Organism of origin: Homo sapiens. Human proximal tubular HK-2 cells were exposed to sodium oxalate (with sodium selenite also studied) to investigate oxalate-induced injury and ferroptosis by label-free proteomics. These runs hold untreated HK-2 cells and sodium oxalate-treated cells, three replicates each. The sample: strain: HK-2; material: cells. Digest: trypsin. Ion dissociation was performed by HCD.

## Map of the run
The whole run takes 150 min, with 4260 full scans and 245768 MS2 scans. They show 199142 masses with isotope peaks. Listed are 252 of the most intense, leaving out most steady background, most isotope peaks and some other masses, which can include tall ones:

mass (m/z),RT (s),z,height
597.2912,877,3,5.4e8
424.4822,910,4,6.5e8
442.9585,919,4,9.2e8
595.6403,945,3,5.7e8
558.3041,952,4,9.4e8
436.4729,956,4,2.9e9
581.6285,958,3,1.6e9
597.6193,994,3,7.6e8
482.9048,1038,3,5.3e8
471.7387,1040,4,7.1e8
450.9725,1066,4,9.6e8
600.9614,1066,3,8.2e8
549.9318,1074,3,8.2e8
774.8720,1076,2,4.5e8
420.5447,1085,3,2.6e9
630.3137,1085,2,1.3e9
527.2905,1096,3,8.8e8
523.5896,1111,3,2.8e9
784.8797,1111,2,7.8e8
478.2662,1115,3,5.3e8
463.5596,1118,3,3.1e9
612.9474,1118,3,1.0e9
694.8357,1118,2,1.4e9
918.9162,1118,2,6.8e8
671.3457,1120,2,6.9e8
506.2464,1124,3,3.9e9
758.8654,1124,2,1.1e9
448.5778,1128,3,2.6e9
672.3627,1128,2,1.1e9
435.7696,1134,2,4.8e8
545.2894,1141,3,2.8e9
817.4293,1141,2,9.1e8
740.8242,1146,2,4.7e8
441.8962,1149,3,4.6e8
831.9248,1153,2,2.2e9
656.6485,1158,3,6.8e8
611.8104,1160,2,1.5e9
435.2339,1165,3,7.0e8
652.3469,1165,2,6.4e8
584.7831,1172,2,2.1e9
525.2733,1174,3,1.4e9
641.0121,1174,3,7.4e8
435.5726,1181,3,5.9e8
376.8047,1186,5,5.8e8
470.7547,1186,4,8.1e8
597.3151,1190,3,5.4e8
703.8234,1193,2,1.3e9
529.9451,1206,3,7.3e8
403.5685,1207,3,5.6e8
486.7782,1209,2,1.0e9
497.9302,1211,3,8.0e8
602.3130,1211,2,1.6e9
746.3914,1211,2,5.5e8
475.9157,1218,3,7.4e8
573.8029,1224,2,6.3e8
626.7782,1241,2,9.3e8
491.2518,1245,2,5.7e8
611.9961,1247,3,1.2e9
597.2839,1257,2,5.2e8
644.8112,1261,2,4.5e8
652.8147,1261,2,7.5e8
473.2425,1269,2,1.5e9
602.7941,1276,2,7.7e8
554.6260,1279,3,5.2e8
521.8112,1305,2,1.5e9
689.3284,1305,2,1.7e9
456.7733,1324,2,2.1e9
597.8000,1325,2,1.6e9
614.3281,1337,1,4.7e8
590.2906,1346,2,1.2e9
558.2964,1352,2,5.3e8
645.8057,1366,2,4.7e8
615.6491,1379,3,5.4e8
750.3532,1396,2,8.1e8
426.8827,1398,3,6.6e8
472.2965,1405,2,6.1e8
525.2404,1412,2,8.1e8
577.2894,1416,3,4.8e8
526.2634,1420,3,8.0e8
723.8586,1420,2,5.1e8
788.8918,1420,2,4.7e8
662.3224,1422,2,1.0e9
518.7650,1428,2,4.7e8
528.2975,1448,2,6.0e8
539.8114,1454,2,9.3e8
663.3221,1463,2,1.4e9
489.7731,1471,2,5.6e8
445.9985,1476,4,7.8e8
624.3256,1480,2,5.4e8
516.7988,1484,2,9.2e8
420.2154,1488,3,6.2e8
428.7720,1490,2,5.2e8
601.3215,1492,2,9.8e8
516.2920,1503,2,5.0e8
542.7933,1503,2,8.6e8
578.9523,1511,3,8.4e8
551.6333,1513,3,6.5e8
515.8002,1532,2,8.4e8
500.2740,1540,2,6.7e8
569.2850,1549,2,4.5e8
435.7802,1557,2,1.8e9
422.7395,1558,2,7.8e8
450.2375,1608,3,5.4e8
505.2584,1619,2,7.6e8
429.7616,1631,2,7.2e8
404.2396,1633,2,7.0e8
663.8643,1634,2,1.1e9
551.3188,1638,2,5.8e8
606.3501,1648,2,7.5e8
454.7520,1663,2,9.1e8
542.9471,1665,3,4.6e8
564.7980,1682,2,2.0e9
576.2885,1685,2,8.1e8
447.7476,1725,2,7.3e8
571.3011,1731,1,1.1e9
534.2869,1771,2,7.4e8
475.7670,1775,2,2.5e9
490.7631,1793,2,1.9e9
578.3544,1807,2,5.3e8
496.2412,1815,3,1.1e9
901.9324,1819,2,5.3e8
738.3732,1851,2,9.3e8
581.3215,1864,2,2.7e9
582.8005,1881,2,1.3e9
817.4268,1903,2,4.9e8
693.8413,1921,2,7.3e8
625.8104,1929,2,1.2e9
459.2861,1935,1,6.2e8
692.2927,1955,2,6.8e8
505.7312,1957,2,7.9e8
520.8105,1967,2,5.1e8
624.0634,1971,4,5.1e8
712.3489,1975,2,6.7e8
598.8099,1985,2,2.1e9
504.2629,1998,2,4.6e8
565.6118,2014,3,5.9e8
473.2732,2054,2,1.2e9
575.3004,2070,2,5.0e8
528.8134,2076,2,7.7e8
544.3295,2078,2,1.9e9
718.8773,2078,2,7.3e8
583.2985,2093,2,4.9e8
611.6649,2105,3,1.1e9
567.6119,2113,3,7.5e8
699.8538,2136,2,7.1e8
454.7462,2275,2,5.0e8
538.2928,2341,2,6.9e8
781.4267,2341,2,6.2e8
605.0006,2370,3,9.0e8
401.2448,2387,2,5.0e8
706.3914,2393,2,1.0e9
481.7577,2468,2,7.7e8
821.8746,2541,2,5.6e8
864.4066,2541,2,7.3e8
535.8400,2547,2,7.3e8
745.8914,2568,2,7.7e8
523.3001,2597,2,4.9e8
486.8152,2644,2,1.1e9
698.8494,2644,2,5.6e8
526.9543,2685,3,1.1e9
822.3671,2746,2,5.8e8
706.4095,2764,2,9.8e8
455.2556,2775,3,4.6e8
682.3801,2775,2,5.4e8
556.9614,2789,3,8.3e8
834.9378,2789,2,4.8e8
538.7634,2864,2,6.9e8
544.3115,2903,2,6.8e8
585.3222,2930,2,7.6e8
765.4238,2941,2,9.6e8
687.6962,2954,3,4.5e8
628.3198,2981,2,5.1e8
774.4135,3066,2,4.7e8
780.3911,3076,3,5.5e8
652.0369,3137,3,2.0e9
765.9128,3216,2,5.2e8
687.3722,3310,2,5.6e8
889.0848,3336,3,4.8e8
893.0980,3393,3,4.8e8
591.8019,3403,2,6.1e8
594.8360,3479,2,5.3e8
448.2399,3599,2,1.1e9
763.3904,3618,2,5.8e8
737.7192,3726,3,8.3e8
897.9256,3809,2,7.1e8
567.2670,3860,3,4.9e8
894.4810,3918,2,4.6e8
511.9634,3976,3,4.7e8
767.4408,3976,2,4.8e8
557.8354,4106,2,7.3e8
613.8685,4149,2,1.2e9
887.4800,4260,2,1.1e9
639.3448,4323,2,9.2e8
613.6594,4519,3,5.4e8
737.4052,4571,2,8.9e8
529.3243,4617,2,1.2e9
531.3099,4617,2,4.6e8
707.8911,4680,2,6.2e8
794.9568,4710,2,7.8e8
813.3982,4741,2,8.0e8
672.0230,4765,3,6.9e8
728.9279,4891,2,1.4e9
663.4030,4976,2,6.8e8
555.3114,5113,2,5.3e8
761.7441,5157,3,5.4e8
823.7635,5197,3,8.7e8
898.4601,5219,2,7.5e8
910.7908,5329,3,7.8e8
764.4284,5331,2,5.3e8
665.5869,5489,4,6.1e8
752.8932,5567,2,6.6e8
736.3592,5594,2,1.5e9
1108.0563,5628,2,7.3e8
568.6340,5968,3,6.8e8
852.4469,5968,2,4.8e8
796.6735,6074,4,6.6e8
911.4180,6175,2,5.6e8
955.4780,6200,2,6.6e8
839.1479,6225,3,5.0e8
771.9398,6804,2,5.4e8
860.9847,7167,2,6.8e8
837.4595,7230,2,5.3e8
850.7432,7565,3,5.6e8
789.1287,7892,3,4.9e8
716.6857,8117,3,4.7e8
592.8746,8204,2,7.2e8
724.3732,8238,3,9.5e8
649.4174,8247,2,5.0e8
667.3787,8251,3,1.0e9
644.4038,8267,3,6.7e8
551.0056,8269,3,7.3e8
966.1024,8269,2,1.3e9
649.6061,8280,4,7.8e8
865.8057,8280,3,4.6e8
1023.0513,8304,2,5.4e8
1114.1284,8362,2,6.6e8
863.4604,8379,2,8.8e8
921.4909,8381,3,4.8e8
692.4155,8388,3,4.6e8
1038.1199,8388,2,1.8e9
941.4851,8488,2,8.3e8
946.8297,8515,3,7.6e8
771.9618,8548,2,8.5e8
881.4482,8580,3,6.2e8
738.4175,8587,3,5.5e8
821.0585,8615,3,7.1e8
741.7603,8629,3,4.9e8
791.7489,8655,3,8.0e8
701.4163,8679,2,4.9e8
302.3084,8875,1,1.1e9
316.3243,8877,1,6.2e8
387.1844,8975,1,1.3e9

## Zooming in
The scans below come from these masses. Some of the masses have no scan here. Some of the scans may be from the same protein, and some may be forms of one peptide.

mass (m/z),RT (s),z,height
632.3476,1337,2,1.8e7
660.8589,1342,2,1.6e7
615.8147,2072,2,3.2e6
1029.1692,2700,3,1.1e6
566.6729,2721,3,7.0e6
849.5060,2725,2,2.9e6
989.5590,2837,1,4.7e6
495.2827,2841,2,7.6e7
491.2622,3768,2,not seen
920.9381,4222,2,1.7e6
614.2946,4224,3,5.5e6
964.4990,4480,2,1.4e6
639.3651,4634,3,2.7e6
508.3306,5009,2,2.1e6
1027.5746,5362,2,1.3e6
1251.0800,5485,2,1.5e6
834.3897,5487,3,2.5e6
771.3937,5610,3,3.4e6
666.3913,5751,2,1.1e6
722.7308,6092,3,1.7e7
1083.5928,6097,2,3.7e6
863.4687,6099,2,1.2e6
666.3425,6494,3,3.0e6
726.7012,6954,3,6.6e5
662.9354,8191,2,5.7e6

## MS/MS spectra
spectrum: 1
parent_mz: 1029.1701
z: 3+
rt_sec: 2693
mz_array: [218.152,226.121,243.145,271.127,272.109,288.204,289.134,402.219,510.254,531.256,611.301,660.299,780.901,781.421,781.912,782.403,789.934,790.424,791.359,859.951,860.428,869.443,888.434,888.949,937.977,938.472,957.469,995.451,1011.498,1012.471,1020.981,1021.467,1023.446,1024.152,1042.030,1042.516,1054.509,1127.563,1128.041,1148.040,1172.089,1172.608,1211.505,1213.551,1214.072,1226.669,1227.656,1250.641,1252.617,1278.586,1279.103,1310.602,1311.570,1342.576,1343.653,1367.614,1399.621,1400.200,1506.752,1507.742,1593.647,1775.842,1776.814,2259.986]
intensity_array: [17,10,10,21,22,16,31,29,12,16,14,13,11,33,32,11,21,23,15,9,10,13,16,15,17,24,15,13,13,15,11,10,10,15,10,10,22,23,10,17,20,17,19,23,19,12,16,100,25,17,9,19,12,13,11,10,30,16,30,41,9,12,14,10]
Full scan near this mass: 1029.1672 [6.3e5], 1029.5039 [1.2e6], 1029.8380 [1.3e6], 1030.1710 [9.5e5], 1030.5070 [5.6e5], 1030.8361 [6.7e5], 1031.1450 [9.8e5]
Suggested sequence: C[+57.0215]KLEEMGFTDVGPENKPVSVQETYEAK, probability 99%
Peak annotations:
1250.641 → y11
289.134 → b2
402.219 → b3
938.472 → y17^2+ M+1
272.109 → b2-NH3
1054.509 → y9
271.127 → b2-H2O
1211.505 → b10
937.977 → y17^2+
1148.040 → y21^2+
218.152 → y2
888.434 → y16^2+
531.256 → b4
611.301 → y5
995.451 → b8
660.299 → b5
510.254 → y4
1367.614 → b12

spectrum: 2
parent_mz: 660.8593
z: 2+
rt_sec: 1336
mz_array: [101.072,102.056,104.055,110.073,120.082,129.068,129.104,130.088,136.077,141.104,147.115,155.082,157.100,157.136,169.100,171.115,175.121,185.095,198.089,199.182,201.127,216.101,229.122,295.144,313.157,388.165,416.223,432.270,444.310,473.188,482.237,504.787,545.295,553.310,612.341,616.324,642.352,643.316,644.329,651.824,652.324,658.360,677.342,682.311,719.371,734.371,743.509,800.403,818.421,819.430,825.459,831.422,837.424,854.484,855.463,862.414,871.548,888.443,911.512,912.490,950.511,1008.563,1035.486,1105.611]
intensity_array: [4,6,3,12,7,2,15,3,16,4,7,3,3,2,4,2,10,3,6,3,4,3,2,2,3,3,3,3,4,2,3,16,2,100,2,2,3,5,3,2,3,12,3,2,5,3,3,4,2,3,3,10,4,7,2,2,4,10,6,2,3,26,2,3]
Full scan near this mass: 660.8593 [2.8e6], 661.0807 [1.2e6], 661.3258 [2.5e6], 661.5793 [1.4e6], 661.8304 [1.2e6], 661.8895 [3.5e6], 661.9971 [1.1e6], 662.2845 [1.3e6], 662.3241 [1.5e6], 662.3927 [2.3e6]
Suggested sequence: GSAPPGPVPEGSIR, probability 90%
Peak annotations:
553.310 → y11^2+
1008.563 → y10
504.787 → y10^2+
658.360 → y6
175.121 → y1
854.484 → y8
198.089 → b3-H2O
911.512 → y9
102.056 → imm. E
141.104 → internal AP-CO
201.127 → internal SI
169.100 → internal AP
1105.611 → y11
216.101 → b3
313.157 → b4
155.082 → internal PG
295.144 → b4-H2O

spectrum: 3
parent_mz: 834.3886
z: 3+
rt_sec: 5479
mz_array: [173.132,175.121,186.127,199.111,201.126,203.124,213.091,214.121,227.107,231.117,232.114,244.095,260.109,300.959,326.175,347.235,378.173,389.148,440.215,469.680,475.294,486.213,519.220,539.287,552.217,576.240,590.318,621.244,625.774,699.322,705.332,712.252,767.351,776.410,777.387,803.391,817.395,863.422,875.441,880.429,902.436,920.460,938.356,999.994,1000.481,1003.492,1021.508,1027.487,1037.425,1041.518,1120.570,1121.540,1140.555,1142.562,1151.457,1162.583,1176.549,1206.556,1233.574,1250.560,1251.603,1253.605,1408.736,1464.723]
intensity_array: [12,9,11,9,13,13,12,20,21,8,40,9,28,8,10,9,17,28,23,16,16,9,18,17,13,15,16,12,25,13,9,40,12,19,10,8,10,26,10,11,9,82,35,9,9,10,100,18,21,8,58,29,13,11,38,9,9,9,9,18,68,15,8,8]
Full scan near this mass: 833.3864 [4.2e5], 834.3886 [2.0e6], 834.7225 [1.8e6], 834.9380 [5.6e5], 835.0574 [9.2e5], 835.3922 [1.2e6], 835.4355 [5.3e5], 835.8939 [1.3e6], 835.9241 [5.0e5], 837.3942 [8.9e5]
Suggested sequence: C[+57.0215]VEYC[+57.0215]PEVNVMVTGSWDQTVK, probability 99%
Peak annotations:
1021.508 → y9
920.460 → y8
1251.603 → y11
1120.570 → y10
232.114 → a2
712.252 → b5
1151.457 → b9
938.356 → b7
1121.540 → y19^2+
260.109 → b2
389.148 → b3
863.422 → y7
440.215 → internal PEVN
1037.425 → b8
227.107 → internal PE
214.121 → internal VN
776.410 → y6
539.287 → internal PEVNV
590.318 → y5
475.294 → y4
552.217 → b4
203.124 → internal VM-CO
201.126 → internal VT
173.132 → internal VT-CO
186.127 → internal VN-CO
326.175 → internal PEV
1003.492 → y9-H2O
902.436 → y8-H2O
199.111 → internal PE-CO
244.095 → internal DQ
347.235 → y3
1233.574 → y11-H2O
1464.723 → y13
231.117 → internal VM

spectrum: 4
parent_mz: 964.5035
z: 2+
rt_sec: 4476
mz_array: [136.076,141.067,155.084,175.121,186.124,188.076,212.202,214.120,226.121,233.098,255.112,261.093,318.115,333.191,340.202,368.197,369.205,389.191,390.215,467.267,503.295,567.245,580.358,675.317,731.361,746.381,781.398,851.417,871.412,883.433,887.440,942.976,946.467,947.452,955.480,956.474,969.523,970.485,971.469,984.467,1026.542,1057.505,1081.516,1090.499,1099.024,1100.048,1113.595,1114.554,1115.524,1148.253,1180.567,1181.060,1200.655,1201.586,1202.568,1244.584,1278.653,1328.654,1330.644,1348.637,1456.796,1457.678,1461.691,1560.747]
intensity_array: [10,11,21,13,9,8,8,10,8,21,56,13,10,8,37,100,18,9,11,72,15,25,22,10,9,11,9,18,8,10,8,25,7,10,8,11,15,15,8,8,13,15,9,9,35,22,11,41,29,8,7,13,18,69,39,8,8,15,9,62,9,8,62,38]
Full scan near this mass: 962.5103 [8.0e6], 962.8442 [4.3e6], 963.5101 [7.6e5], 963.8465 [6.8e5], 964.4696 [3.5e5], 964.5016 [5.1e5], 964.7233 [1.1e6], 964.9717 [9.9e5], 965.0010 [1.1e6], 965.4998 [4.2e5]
Suggested sequence: [+43.0058]-PNIVLFSGSSHQDLSQR, probability 90%
Peak annotations:
368.197 → b3
467.267 → b4
1201.586 → y11
1348.637 → y12
1461.691 → y13
255.112 → b2
1560.747 → y14
340.202 → a3
580.358 → b5
503.295 → y4
970.485 → y8
1057.505 → y9
175.121 → y1
141.067 → b1
746.381 → y6
390.215 → y3
883.433 → y7
731.361 → y13^2+
1330.644 → y12-H2O
955.480 → prec-H2O^2+

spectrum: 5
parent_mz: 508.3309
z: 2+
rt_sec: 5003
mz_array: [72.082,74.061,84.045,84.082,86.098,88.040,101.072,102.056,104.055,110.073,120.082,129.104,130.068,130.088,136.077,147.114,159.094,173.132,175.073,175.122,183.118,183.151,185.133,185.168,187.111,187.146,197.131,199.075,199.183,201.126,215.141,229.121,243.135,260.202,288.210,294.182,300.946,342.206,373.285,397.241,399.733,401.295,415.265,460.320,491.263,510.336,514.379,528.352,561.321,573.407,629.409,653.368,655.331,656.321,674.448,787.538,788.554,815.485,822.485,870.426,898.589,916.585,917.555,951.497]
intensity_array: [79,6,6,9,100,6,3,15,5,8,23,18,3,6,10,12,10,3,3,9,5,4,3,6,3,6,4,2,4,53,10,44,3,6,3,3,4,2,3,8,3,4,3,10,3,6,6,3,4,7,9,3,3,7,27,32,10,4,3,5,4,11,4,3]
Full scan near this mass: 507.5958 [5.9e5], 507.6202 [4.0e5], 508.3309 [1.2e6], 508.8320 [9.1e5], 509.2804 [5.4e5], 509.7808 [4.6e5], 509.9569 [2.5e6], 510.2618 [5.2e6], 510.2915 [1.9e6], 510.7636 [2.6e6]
Suggested sequence: VEITISLLK, probability 99%
Peak annotations:
86.098 → imm. L/I
72.082 → imm. V
201.126 → a2
229.121 → b2
787.538 → y7
674.448 → y6
129.104 → y1-H2O
102.056 → imm. E
147.114 → y1
916.585 → y8
460.320 → y4
215.141 → internal IT
84.082 → imm. K-NH3
573.407 → y5
84.045 → imm. E-H2O
187.146 → internal IT-CO
74.061 → imm. T
260.202 → y2
130.088 → y1-NH3
197.131 → internal IT-H2O
898.589 → y8-H2O
373.285 → y3
243.135 → internal EI
342.206 → b3

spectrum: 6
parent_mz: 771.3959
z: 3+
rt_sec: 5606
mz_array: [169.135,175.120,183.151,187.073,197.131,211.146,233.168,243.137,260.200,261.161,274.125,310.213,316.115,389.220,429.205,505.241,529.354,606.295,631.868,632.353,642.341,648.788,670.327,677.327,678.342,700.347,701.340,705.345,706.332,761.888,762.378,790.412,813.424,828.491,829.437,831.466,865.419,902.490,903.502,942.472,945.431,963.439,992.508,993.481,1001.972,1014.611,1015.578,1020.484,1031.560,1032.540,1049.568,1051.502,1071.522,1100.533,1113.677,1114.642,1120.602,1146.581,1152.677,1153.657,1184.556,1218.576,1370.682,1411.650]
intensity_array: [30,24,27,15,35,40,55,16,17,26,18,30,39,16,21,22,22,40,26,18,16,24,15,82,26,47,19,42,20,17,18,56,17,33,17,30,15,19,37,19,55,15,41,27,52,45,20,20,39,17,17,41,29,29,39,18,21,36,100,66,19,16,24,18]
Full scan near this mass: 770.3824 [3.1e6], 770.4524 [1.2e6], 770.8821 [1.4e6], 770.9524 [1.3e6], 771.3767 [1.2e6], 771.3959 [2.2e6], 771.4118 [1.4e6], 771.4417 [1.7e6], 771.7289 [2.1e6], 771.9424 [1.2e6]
Suggested sequence: LPVIC[+57.0215]MDISHDGALIATGSADR, probability 99%
Peak annotations:
677.327 → y7
790.412 → y8
945.431 → y18^2+
1001.972 → y19^2+
705.345 → b13^2+
1051.502 → y20^2+
211.146 → b2
606.295 → y6
1031.560 → y11
903.502 → y9
1146.581 → y12
310.213 → b3
993.481 → y19-NH3^2+
183.151 → a2
175.120 → y1
1370.682 → y14
505.241 → y5
942.472 → b8
701.340 → y20^3+
761.888 → b14^2+
865.419 → y17^2+

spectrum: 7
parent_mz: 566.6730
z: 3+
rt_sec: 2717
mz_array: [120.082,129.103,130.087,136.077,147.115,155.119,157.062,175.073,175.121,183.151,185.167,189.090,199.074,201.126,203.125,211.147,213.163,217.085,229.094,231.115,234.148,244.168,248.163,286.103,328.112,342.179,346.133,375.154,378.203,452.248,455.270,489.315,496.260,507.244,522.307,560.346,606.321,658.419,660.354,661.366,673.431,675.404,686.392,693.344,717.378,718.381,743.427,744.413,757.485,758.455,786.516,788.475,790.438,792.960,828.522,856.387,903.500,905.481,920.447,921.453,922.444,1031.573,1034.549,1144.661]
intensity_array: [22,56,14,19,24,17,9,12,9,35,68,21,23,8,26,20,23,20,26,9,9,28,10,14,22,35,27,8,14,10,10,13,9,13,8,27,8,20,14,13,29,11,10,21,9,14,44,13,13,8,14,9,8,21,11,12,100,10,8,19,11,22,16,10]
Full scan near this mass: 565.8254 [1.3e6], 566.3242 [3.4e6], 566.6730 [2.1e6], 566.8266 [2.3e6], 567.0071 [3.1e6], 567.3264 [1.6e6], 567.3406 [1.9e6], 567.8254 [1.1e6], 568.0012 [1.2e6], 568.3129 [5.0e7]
Suggested sequence: IVNNLLKPISVEGSSK, probability 99%
Peak annotations:
903.500 → y9
185.167 → a2
129.103 → y1-H2O
743.427 → y14^2+
342.179 → internal NNL
147.115 → y1
213.163 → b2
1031.573 → y10
792.960 → y15^2+
693.344 → y7
130.087 → y1-NH3
378.203 → y4
507.244 → y5
455.270 → internal NNLL
1144.661 → y11
452.248 → y9^2+
686.392 → y13^2+
234.148 → y2
606.321 → y6

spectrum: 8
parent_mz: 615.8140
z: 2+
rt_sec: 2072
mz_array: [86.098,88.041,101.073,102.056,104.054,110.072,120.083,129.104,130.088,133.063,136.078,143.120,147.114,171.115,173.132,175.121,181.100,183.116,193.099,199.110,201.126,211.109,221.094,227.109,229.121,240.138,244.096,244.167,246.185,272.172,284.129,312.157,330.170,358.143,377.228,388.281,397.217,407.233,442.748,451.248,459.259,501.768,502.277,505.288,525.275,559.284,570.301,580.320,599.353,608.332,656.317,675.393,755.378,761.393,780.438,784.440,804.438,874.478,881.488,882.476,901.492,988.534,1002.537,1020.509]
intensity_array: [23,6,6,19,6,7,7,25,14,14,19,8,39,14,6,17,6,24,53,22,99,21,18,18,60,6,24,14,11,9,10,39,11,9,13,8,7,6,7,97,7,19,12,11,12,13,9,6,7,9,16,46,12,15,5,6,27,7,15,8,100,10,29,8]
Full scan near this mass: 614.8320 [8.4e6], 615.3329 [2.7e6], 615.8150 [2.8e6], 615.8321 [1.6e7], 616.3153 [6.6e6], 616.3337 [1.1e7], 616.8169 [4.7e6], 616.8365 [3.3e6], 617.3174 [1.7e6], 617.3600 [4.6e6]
Suggested sequence: GYEPTIYYPK, probability 90%
Peak annotations:
193.099 → a2
147.114 → y1
129.104 → y1-H2O
86.098 → imm. L/I
102.056 → imm. E
136.078 → imm. Y
221.094 → b2
881.488 → y7
244.167 → y2
130.088 → y1-NH3
570.301 → y4
407.233 → y3
784.440 → y6

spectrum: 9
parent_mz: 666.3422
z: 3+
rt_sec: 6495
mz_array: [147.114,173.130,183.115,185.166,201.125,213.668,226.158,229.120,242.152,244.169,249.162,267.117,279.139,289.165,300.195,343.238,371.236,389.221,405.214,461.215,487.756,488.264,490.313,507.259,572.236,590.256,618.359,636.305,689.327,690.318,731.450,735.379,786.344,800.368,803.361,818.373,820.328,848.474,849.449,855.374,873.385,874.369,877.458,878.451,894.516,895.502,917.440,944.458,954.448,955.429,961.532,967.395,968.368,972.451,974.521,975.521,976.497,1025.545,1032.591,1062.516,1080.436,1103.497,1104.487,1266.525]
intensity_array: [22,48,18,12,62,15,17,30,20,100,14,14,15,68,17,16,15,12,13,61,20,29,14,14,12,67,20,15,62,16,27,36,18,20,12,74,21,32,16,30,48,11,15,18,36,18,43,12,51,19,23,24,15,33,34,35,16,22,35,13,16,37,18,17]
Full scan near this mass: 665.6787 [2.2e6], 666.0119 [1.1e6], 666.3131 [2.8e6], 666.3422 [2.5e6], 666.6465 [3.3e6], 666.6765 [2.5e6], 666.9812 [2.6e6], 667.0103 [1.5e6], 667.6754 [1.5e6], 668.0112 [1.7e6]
Suggested sequence: SLFAHDDSVMYLQFVPK, probability 99%
Peak annotations:
244.169 → y2
201.125 → b2
954.448 → b9-H2O
873.385 → b8
173.130 → a2
917.440 → b16-NH3^2+
1103.497 → b10
894.516 → y7
972.451 → b9
855.374 → b8-H2O
731.450 → y6
147.114 → y1
1025.545 → y8
618.359 → y5
786.344 → b7
183.115 → b2-H2O
1266.525 → b11
226.158 → y2-H2O
343.238 → y3
690.318 → b12^2+
490.313 → y4
405.214 → internal YLQ
389.221 → internal LQF
944.458 → a9
Likely co-fragmented peptide: FSSGYYDFLVEVEGDNR/3 at m/z 666.31, with y2 289.165, y4 461.215, y5 590.256, y6 689.327, y7 818.373, b8 967.395

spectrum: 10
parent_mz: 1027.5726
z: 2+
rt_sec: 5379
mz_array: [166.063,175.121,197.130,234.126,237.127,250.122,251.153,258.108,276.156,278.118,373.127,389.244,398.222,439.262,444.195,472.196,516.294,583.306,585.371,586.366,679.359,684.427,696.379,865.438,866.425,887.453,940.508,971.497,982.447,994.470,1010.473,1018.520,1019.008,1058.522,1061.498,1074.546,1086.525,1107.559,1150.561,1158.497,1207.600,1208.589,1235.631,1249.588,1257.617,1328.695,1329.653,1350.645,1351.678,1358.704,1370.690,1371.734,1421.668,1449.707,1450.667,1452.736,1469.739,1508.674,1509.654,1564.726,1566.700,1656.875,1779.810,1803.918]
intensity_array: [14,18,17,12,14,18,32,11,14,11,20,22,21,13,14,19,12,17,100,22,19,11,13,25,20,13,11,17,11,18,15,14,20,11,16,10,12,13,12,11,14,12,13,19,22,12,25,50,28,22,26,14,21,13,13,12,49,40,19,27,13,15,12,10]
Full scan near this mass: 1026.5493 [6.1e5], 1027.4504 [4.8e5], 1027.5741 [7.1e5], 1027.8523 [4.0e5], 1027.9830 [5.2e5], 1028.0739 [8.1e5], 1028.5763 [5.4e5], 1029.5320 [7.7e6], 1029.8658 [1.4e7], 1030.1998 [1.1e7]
Suggested sequence: IHFGQITSNQMLVPVIEK, probability 99%
Peak annotations:
585.371 → y5
1469.739 → b13
251.153 → b2
1370.690 → b12
389.244 → y3
1257.617 → b11
398.222 → b3
679.359 → b6-NH3
583.306 → b5
1656.875 → y15
276.156 → y2
696.379 → b6
1452.736 → b13-NH3
684.427 → y6

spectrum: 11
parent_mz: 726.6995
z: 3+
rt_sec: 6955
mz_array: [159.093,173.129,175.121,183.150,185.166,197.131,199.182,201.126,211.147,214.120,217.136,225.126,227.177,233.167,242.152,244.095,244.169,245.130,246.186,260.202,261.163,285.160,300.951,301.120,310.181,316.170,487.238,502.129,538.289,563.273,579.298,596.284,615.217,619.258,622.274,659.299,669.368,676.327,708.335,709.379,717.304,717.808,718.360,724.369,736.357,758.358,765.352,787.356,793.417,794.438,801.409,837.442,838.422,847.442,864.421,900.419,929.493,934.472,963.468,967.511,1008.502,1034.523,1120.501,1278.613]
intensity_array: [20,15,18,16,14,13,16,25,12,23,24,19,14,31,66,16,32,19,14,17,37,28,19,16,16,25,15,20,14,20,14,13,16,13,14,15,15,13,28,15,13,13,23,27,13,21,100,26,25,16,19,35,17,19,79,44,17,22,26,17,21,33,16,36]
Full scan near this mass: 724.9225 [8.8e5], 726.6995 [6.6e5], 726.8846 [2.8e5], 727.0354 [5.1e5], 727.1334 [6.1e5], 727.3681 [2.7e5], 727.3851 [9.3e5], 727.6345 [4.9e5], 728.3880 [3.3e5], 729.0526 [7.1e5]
Suggested sequence: VNAAMN[+0.9840]GQLPFAVVGSMDEVK, probability 80%
Peak annotations:
765.352 → y7
864.421 → y8
900.419 → b9
1034.523 → y10
708.335 → y6
285.160 → b3
787.356 → b8
963.468 → y9
316.170 → internal PFA
214.120 → b2
487.238 → b5
659.299 → b7
246.186 → y2

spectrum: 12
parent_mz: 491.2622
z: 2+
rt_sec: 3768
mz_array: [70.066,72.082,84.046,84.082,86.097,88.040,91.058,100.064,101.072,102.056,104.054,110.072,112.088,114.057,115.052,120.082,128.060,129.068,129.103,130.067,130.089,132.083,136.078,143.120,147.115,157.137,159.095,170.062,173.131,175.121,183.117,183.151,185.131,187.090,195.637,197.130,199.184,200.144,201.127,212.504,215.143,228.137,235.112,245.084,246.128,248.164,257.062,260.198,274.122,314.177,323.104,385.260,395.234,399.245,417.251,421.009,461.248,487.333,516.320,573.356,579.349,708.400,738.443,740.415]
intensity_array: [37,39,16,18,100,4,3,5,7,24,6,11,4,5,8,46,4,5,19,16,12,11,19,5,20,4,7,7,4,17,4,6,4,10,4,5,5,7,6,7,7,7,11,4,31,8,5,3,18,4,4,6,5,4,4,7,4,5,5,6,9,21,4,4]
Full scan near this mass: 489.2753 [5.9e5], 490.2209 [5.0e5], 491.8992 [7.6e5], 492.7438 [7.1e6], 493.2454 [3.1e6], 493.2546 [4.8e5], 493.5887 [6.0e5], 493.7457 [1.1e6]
Suggested sequence: SWEALFTK, probability 75%
Peak annotations:
86.097 → imm. L/I
120.082 → imm. F
246.128 → a2
102.056 → imm. E
708.400 → y6
147.115 → y1
129.103 → y1-H2O
274.122 → b2
84.082 → imm. K-NH3
84.046 → imm. E-H2O
130.089 → y1-NH3
248.164 → y2
159.095 → imm. W
395.234 → y3
461.248 → internal EALF
314.177 → internal EAL

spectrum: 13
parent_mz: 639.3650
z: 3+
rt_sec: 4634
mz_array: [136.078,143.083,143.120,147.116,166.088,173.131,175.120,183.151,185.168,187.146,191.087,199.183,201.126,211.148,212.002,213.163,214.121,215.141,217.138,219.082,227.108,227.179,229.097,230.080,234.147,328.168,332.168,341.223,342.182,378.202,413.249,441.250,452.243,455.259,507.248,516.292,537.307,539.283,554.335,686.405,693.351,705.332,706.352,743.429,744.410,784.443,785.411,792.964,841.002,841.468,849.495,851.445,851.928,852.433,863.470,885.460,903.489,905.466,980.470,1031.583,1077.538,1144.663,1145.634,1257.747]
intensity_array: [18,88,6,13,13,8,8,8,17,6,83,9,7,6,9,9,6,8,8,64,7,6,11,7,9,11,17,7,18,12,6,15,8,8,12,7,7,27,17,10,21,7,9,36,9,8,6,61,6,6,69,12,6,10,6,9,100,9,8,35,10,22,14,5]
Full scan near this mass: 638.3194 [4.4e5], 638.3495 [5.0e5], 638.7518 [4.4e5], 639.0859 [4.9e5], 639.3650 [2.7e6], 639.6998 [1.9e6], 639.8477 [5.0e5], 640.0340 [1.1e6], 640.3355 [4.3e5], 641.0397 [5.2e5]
Compared with scan 7, this peptide measures about 218.08 Da heavier. Recurring here: that scan's y7, y9, y9^2+, y10, y11, y13^2+, y14^2+ and y15^2+.
Suggested sequence: SMIVNNLLKPISVEGSSK, probability 99%
Peak annotations:
903.489 → y9
191.087 → a2
849.495 → y16^2+
219.082 → b2
792.964 → y15^2+
743.429 → y14^2+
1031.583 → y10
1144.663 → y11
693.351 → y7
342.182 → internal NNL
332.168 → b3
185.168 → internal IV-CO
441.250 → internal IVNN
147.116 → y1
378.202 → y4
507.248 → y5
328.168 → internal VNN
229.097 → internal NN
686.405 → y13^2+
234.147 → y2
199.183 → internal LL-CO
885.460 → y9-H2O
213.163 → internal IV
452.243 → y9^2+
183.151 → internal PI-CO
784.443 → y15-NH3^2+
173.131 → internal IS-CO
516.292 → y10^2+
201.126 → internal IS
341.223 → internal NLL
214.121 → internal VN
841.002 → y16-NH3^2+
227.179 → internal LL
211.148 → internal PI
1257.747 → y12

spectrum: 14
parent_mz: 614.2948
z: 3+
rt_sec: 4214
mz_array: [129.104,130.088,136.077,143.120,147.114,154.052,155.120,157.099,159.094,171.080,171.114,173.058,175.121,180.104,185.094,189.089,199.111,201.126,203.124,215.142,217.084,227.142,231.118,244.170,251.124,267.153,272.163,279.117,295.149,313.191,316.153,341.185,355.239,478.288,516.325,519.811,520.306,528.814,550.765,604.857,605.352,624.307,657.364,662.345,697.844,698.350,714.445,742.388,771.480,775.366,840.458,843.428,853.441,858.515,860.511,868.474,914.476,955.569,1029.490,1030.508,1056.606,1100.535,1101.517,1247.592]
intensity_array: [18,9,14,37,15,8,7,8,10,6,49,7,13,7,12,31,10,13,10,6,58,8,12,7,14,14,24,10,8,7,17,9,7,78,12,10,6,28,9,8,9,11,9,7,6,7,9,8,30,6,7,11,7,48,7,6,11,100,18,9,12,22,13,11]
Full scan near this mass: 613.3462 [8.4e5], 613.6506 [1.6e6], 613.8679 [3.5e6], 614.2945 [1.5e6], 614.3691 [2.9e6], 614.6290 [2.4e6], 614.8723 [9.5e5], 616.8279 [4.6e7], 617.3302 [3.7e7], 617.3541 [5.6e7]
Suggested sequence: SEVMFFADATSHLEEK, probability 99%
Peak annotations:
217.084 → b2
189.089 → a2
1100.535 → y10
129.104 → y1-H2O
1029.490 → y9
316.153 → b3
147.114 → y1
1247.592 → y11
624.307 → y11^2+
843.428 → y7
914.476 → y8
550.765 → y10^2+
130.088 → y1-NH3
742.388 → y6
698.350 → y12^2+ M+1
697.844 → y12^2+

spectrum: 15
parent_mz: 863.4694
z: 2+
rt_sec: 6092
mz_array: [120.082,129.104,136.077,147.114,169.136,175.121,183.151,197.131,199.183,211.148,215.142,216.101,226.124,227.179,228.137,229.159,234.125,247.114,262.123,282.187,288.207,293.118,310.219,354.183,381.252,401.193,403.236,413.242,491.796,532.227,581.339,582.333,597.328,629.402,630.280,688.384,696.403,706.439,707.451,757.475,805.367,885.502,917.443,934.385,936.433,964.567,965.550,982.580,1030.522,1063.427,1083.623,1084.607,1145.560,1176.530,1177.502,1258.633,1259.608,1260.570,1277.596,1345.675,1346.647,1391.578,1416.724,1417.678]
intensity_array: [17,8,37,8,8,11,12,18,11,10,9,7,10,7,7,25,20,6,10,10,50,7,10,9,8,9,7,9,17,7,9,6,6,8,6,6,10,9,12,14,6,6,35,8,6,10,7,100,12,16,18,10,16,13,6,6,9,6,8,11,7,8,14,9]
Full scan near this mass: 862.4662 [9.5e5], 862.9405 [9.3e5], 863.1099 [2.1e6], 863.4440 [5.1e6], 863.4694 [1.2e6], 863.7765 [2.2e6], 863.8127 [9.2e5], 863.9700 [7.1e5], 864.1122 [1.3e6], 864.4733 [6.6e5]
Suggested sequence: VPIASIDIPSGWDVEK, probability 99%
Peak annotations:
917.443 → y8
197.131 → b2
1145.560 → y10
1416.724 → y13
1030.522 → y9
1345.675 → y12
696.403 → b7
310.219 → b3
169.136 → a2
381.252 → b4
129.104 → y1-H2O
147.114 → y1
1258.633 → y11

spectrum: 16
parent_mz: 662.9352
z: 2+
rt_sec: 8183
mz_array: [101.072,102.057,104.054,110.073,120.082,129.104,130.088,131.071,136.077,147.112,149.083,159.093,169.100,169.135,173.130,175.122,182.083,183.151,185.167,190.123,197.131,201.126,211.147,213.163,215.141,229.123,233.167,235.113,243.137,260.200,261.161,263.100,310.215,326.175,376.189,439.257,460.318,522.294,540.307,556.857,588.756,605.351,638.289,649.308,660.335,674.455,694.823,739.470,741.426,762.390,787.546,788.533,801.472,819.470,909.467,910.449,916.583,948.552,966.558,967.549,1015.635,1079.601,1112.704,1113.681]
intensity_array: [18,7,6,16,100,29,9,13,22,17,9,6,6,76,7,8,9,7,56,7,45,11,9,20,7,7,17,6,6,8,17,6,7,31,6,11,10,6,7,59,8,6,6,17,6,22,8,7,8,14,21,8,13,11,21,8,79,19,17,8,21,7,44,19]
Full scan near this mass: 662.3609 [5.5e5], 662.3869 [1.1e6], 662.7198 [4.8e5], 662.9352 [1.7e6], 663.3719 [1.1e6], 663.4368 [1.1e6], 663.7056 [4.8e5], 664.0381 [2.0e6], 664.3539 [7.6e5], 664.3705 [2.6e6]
Compared with scan 5, the neutral mass is about 309.21 Da heavier. Recurring here: that scan's y1, y2, y4, y6, y7 and y8.
Suggested sequence: IVPVEITISLLK, probability 99%
Peak annotations:
916.583 → y8
556.857 → y10^2+
185.167 → a2
1112.704 → y10
326.175 → internal PVE
129.104 → y1-H2O
674.455 → y6
787.546 → y7
213.163 → b2
147.112 → y1
439.257 → internal PVEI
460.318 → y4
130.088 → y1-NH3
260.200 → y2
540.307 → internal PVEIT
102.057 → imm. E
310.215 → b3

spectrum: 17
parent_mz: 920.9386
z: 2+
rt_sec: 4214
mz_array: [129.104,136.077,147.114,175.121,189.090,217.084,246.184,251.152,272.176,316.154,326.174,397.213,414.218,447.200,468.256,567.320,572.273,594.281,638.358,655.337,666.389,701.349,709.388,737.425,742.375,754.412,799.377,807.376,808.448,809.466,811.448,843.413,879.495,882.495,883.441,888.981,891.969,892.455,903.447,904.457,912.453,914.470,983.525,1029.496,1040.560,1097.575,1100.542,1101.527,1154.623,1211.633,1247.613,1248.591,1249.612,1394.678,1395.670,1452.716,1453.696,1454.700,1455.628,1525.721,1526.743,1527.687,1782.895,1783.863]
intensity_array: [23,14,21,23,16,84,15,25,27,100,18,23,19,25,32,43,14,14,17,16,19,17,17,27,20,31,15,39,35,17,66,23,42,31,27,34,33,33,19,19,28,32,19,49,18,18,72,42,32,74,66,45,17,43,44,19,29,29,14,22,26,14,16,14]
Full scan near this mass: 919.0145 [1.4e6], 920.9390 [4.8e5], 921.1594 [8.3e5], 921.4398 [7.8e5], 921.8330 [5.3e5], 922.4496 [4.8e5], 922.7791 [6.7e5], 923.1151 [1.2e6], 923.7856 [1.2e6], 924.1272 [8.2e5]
Same neutral mass as scan 14, at another charge and at about the same time. The peaks in common include that scan's b2, b3, y1, y6, y8, y9, y10 and y11.
Suggested sequence: SEVMFFADATSHLEEK, probability 99%
Peak annotations:
316.154 → b3
217.084 → b2
1100.542 → y10
1247.613 → y11
1029.496 → y9
1395.670 → y12 M+1
1394.678 → y12
914.470 → y8
447.200 → b4
129.104 → y1-H2O
1525.721 → y13
147.114 → y1
742.375 → y6
189.090 → a2
655.337 → y5

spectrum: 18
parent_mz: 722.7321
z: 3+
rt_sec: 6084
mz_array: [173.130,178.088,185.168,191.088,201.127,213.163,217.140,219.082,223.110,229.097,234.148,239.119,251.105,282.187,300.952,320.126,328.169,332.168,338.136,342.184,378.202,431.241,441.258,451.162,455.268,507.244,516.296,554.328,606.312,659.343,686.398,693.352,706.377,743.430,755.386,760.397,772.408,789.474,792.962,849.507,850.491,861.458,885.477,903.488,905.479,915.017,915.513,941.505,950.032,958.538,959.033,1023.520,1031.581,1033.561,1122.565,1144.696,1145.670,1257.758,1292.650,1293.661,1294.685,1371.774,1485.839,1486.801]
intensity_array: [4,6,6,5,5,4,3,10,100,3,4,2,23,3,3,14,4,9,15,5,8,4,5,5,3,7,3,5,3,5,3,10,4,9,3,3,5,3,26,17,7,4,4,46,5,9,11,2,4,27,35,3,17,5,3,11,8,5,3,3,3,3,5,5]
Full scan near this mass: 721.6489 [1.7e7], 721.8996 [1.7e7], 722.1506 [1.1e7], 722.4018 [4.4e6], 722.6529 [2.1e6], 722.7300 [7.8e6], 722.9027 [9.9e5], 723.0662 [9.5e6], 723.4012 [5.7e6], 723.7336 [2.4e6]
Relative to scan 13, this peptide measures about 250.10 Da heavier. Shared peaks include scan 13's y9, y10, y10^2+, y12, y13^2+, y14^2+, y15^2+ and y16^2+.
Suggested sequence: SYSMIVNNLLKPISVEGSSK, probability 99%
Peak annotations:
223.110 → a2
903.488 → y9
959.033 → y18^2+ M+1
958.538 → y18^2+
792.962 → y15^2+
251.105 → b2
849.507 → y16^2+
1031.581 → y10
338.136 → b3
320.126 → b3-H2O
915.513 → y17^2+ M+1
693.352 → y7
219.082 → internal SM
743.430 → y14^2+
915.017 → y17^2+
332.168 → internal SMI
378.202 → y4
507.244 → y5
185.168 → internal IV-CO
451.162 → b4-H2O
201.127 → internal IS
772.408 → b14-NH3^2+
191.088 → internal SM-CO
1485.839 → y14
1257.758 → y12
950.032 → y18-NH3^2+
885.477 → y9-H2O
234.148 → y2
213.163 → internal IV
173.130 → internal IS-CO
516.296 → y10^2+
455.268 → internal NNLL
686.398 → y13^2+
606.312 → y6
1371.774 → y13
229.097 → internal NN

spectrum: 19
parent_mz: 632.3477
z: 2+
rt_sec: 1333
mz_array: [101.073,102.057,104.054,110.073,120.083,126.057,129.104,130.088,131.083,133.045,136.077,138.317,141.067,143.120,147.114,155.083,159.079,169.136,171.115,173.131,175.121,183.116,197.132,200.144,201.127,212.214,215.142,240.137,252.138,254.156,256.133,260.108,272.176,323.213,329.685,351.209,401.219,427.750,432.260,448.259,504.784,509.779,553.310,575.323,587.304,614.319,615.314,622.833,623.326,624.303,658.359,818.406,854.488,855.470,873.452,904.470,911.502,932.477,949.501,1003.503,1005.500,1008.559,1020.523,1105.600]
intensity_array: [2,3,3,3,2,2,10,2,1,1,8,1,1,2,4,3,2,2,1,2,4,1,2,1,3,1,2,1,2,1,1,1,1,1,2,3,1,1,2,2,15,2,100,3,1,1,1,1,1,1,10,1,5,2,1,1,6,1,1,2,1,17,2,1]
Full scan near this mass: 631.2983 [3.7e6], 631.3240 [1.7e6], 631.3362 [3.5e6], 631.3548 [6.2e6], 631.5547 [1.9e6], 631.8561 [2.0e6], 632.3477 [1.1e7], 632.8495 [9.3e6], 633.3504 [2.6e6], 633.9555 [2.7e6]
Against scan 2, this peptide measures about 57.02 Da lighter. Shared peaks include that scan's y1, y6, y8, y9, y10, y10^2+, y11 and y11^2+. Shifted by that mass: that scan's b3 to 159.079 (b2 here), b4 to 256.133 (b3 here).
Suggested sequence: SAPPGPVPEGSIR, probability 99%
Peak annotations:
553.310 → y11^2+
1008.559 → y10
504.784 → y10^2+
658.359 → y6
911.502 → y9
854.488 → y8
175.121 → y1
155.083 → internal PG
102.057 → imm. E
201.127 → internal SI
351.209 → internal PGPV
432.260 → y4
252.138 → internal PPG
448.259 → internal PPGPV
197.132 → internal PV
159.079 → b2
173.131 → internal SI-CO
169.136 → internal PV-CO
329.685 → y6^2+
256.133 → b3
141.067 → b2-H2O
1105.600 → y11
131.083 → a2
183.116 → internal SI-H2O
427.750 → y8^2+

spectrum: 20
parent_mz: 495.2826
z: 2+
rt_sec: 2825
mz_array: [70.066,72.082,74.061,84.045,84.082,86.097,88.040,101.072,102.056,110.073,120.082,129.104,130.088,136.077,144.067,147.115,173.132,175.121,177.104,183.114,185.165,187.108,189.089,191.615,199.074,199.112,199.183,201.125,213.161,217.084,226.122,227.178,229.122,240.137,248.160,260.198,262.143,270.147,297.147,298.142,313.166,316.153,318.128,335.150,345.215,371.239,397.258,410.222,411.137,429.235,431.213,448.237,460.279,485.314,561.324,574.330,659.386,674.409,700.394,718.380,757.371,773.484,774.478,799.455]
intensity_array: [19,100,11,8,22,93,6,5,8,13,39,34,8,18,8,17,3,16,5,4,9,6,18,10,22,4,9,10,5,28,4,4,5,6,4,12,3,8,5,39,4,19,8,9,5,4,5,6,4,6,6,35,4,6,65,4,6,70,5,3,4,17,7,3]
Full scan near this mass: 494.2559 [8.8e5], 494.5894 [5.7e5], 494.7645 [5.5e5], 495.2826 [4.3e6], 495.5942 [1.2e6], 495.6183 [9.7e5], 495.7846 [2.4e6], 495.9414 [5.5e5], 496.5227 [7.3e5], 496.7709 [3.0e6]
Suggested sequence: DTVLILC[+57.0215]R, probability 99%
Peak annotations:
72.082 → imm. V
86.097 → imm. L/I
674.409 → y5
561.324 → y4
298.142 → b3-H2O
448.237 → y3
217.084 → b2
199.074 → b2-H2O
316.153 → b3
189.089 → a2
773.484 → y6
175.121 → y1
74.061 → imm. T
201.125 → internal TV
185.165 → internal VL-CO
335.150 → y2
199.183 → internal LI-CO
318.128 → y2-NH3
429.235 → b4
88.040 → a1
431.213 → y3-NH3
213.161 → internal VL
227.178 → internal LI
183.114 → internal TV-H2O
173.132 → internal TV-CO

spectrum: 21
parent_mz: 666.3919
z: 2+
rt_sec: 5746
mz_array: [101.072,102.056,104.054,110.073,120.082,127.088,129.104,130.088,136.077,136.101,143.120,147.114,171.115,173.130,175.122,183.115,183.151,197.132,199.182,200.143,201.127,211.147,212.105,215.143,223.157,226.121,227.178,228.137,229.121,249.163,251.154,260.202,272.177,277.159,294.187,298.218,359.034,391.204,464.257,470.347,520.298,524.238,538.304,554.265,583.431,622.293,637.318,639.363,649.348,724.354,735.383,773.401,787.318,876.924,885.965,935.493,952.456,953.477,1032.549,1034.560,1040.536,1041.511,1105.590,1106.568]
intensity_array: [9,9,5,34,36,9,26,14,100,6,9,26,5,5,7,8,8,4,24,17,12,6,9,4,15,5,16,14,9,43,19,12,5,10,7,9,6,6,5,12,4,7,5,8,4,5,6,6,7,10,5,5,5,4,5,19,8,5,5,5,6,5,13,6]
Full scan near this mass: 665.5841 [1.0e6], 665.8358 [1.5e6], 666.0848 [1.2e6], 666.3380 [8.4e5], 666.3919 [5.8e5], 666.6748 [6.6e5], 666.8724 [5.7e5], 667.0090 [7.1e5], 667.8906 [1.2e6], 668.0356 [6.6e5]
Suggested sequence: LLAVSLLDC[+57.0215]TVK, probability 99%
Peak annotations:
129.104 → y1-H2O
147.114 → y1
199.182 → a2
935.493 → y8
227.178 → b2
130.088 → y1-NH3
1105.590 → y10
298.218 → b3
622.293 → y5
735.383 → y6
1034.560 → y9

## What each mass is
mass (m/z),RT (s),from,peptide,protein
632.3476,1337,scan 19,SAPPGPVPEGSIR,GSTO1
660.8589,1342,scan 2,GSAPPGPVPEGSIR,GSTO1
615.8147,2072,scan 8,GYEPTIYYPK,NAXE
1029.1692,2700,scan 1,C[+57.0215]KLEEMGFTDVGPENKPVSVQETYEAK,SEPTIN10
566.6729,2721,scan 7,IVNNLLKPISVEGSSK,CACYBP
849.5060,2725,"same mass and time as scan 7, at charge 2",IVNNLLKPISVEGSSK,CACYBP
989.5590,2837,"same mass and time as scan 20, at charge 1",DTVLILC[+57.0215]R,CACYBP
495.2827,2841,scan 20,DTVLILC[+57.0215]R,CACYBP
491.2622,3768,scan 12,SWEALFTK (uncertain),"SMARCAD1, if the peptide is right"
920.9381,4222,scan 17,SEVMFFADATSHLEEK,WDR3
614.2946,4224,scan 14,SEVMFFADATSHLEEK,WDR3
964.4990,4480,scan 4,[+43.0058]-PNIVLFSGSSHQDLSQR,PRPS2
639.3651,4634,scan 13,SMIVNNLLKPISVEGSSK,CACYBP
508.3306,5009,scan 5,VEITISLLK,CMPK1
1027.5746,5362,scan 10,IHFGQITSNQMLVPVIEK,WDR3
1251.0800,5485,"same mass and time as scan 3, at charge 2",C[+57.0215]VEYC[+57.0215]PEVNVMVTGSWDQTVK,BUB3
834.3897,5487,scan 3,C[+57.0215]VEYC[+57.0215]PEVNVMVTGSWDQTVK,BUB3
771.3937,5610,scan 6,LPVIC[+57.0215]MDISHDGALIATGSADR,WDR3
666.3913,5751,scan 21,LLAVSLLDC[+57.0215]TVK,WDR3
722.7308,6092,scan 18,SYSMIVNNLLKPISVEGSSK,CACYBP
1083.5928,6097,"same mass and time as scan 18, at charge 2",SYSMIVNNLLKPISVEGSSK,CACYBP
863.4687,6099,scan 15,VPIASIDIPSGWDVEK,NAXE
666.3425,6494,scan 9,SLFAHDDSVMYLQFVPK,WDR3
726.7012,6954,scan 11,VNAAMN[+0.9840]GQLPFAVVGSMDEVK (uncertain),"SEPTIN10, if the peptide is right"
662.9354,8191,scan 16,IVPVEITISLLK,CMPK1

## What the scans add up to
- Scans 2 and 19: 2 peptides of Glutathione S-transferase omega-1 (GSTO1, P78417). These scans cover residues 12-25 of its 241 residues.
- Scans 5 and 16: 2 peptides of UMP-CMP kinase (CMPK1, P30085). These scans cover residues 62-73 of its 196 residues.
- Scans 6, 9, 10, 14, 17 and 21: 5 peptides of WD repeat-containing protein 3 (WDR3, Q9UNX4). These scans cover residues 563-574, 592-613, 628-644, 862-879 and 913-928 of its 943 residues.
- Scans 7, 13, 18 and 20: 4 peptides of Calcyclin-binding protein (CACYBP, Q9HB71). These scans cover residues 124-143 and 148-155 of its 228 residues.
- Scans 8 and 15: 2 peptides of NAD(P)H-hydrate epimerase (NAXE, Q8NCW5). These scans cover residues 135-144 and 212-227 of its 288 residues.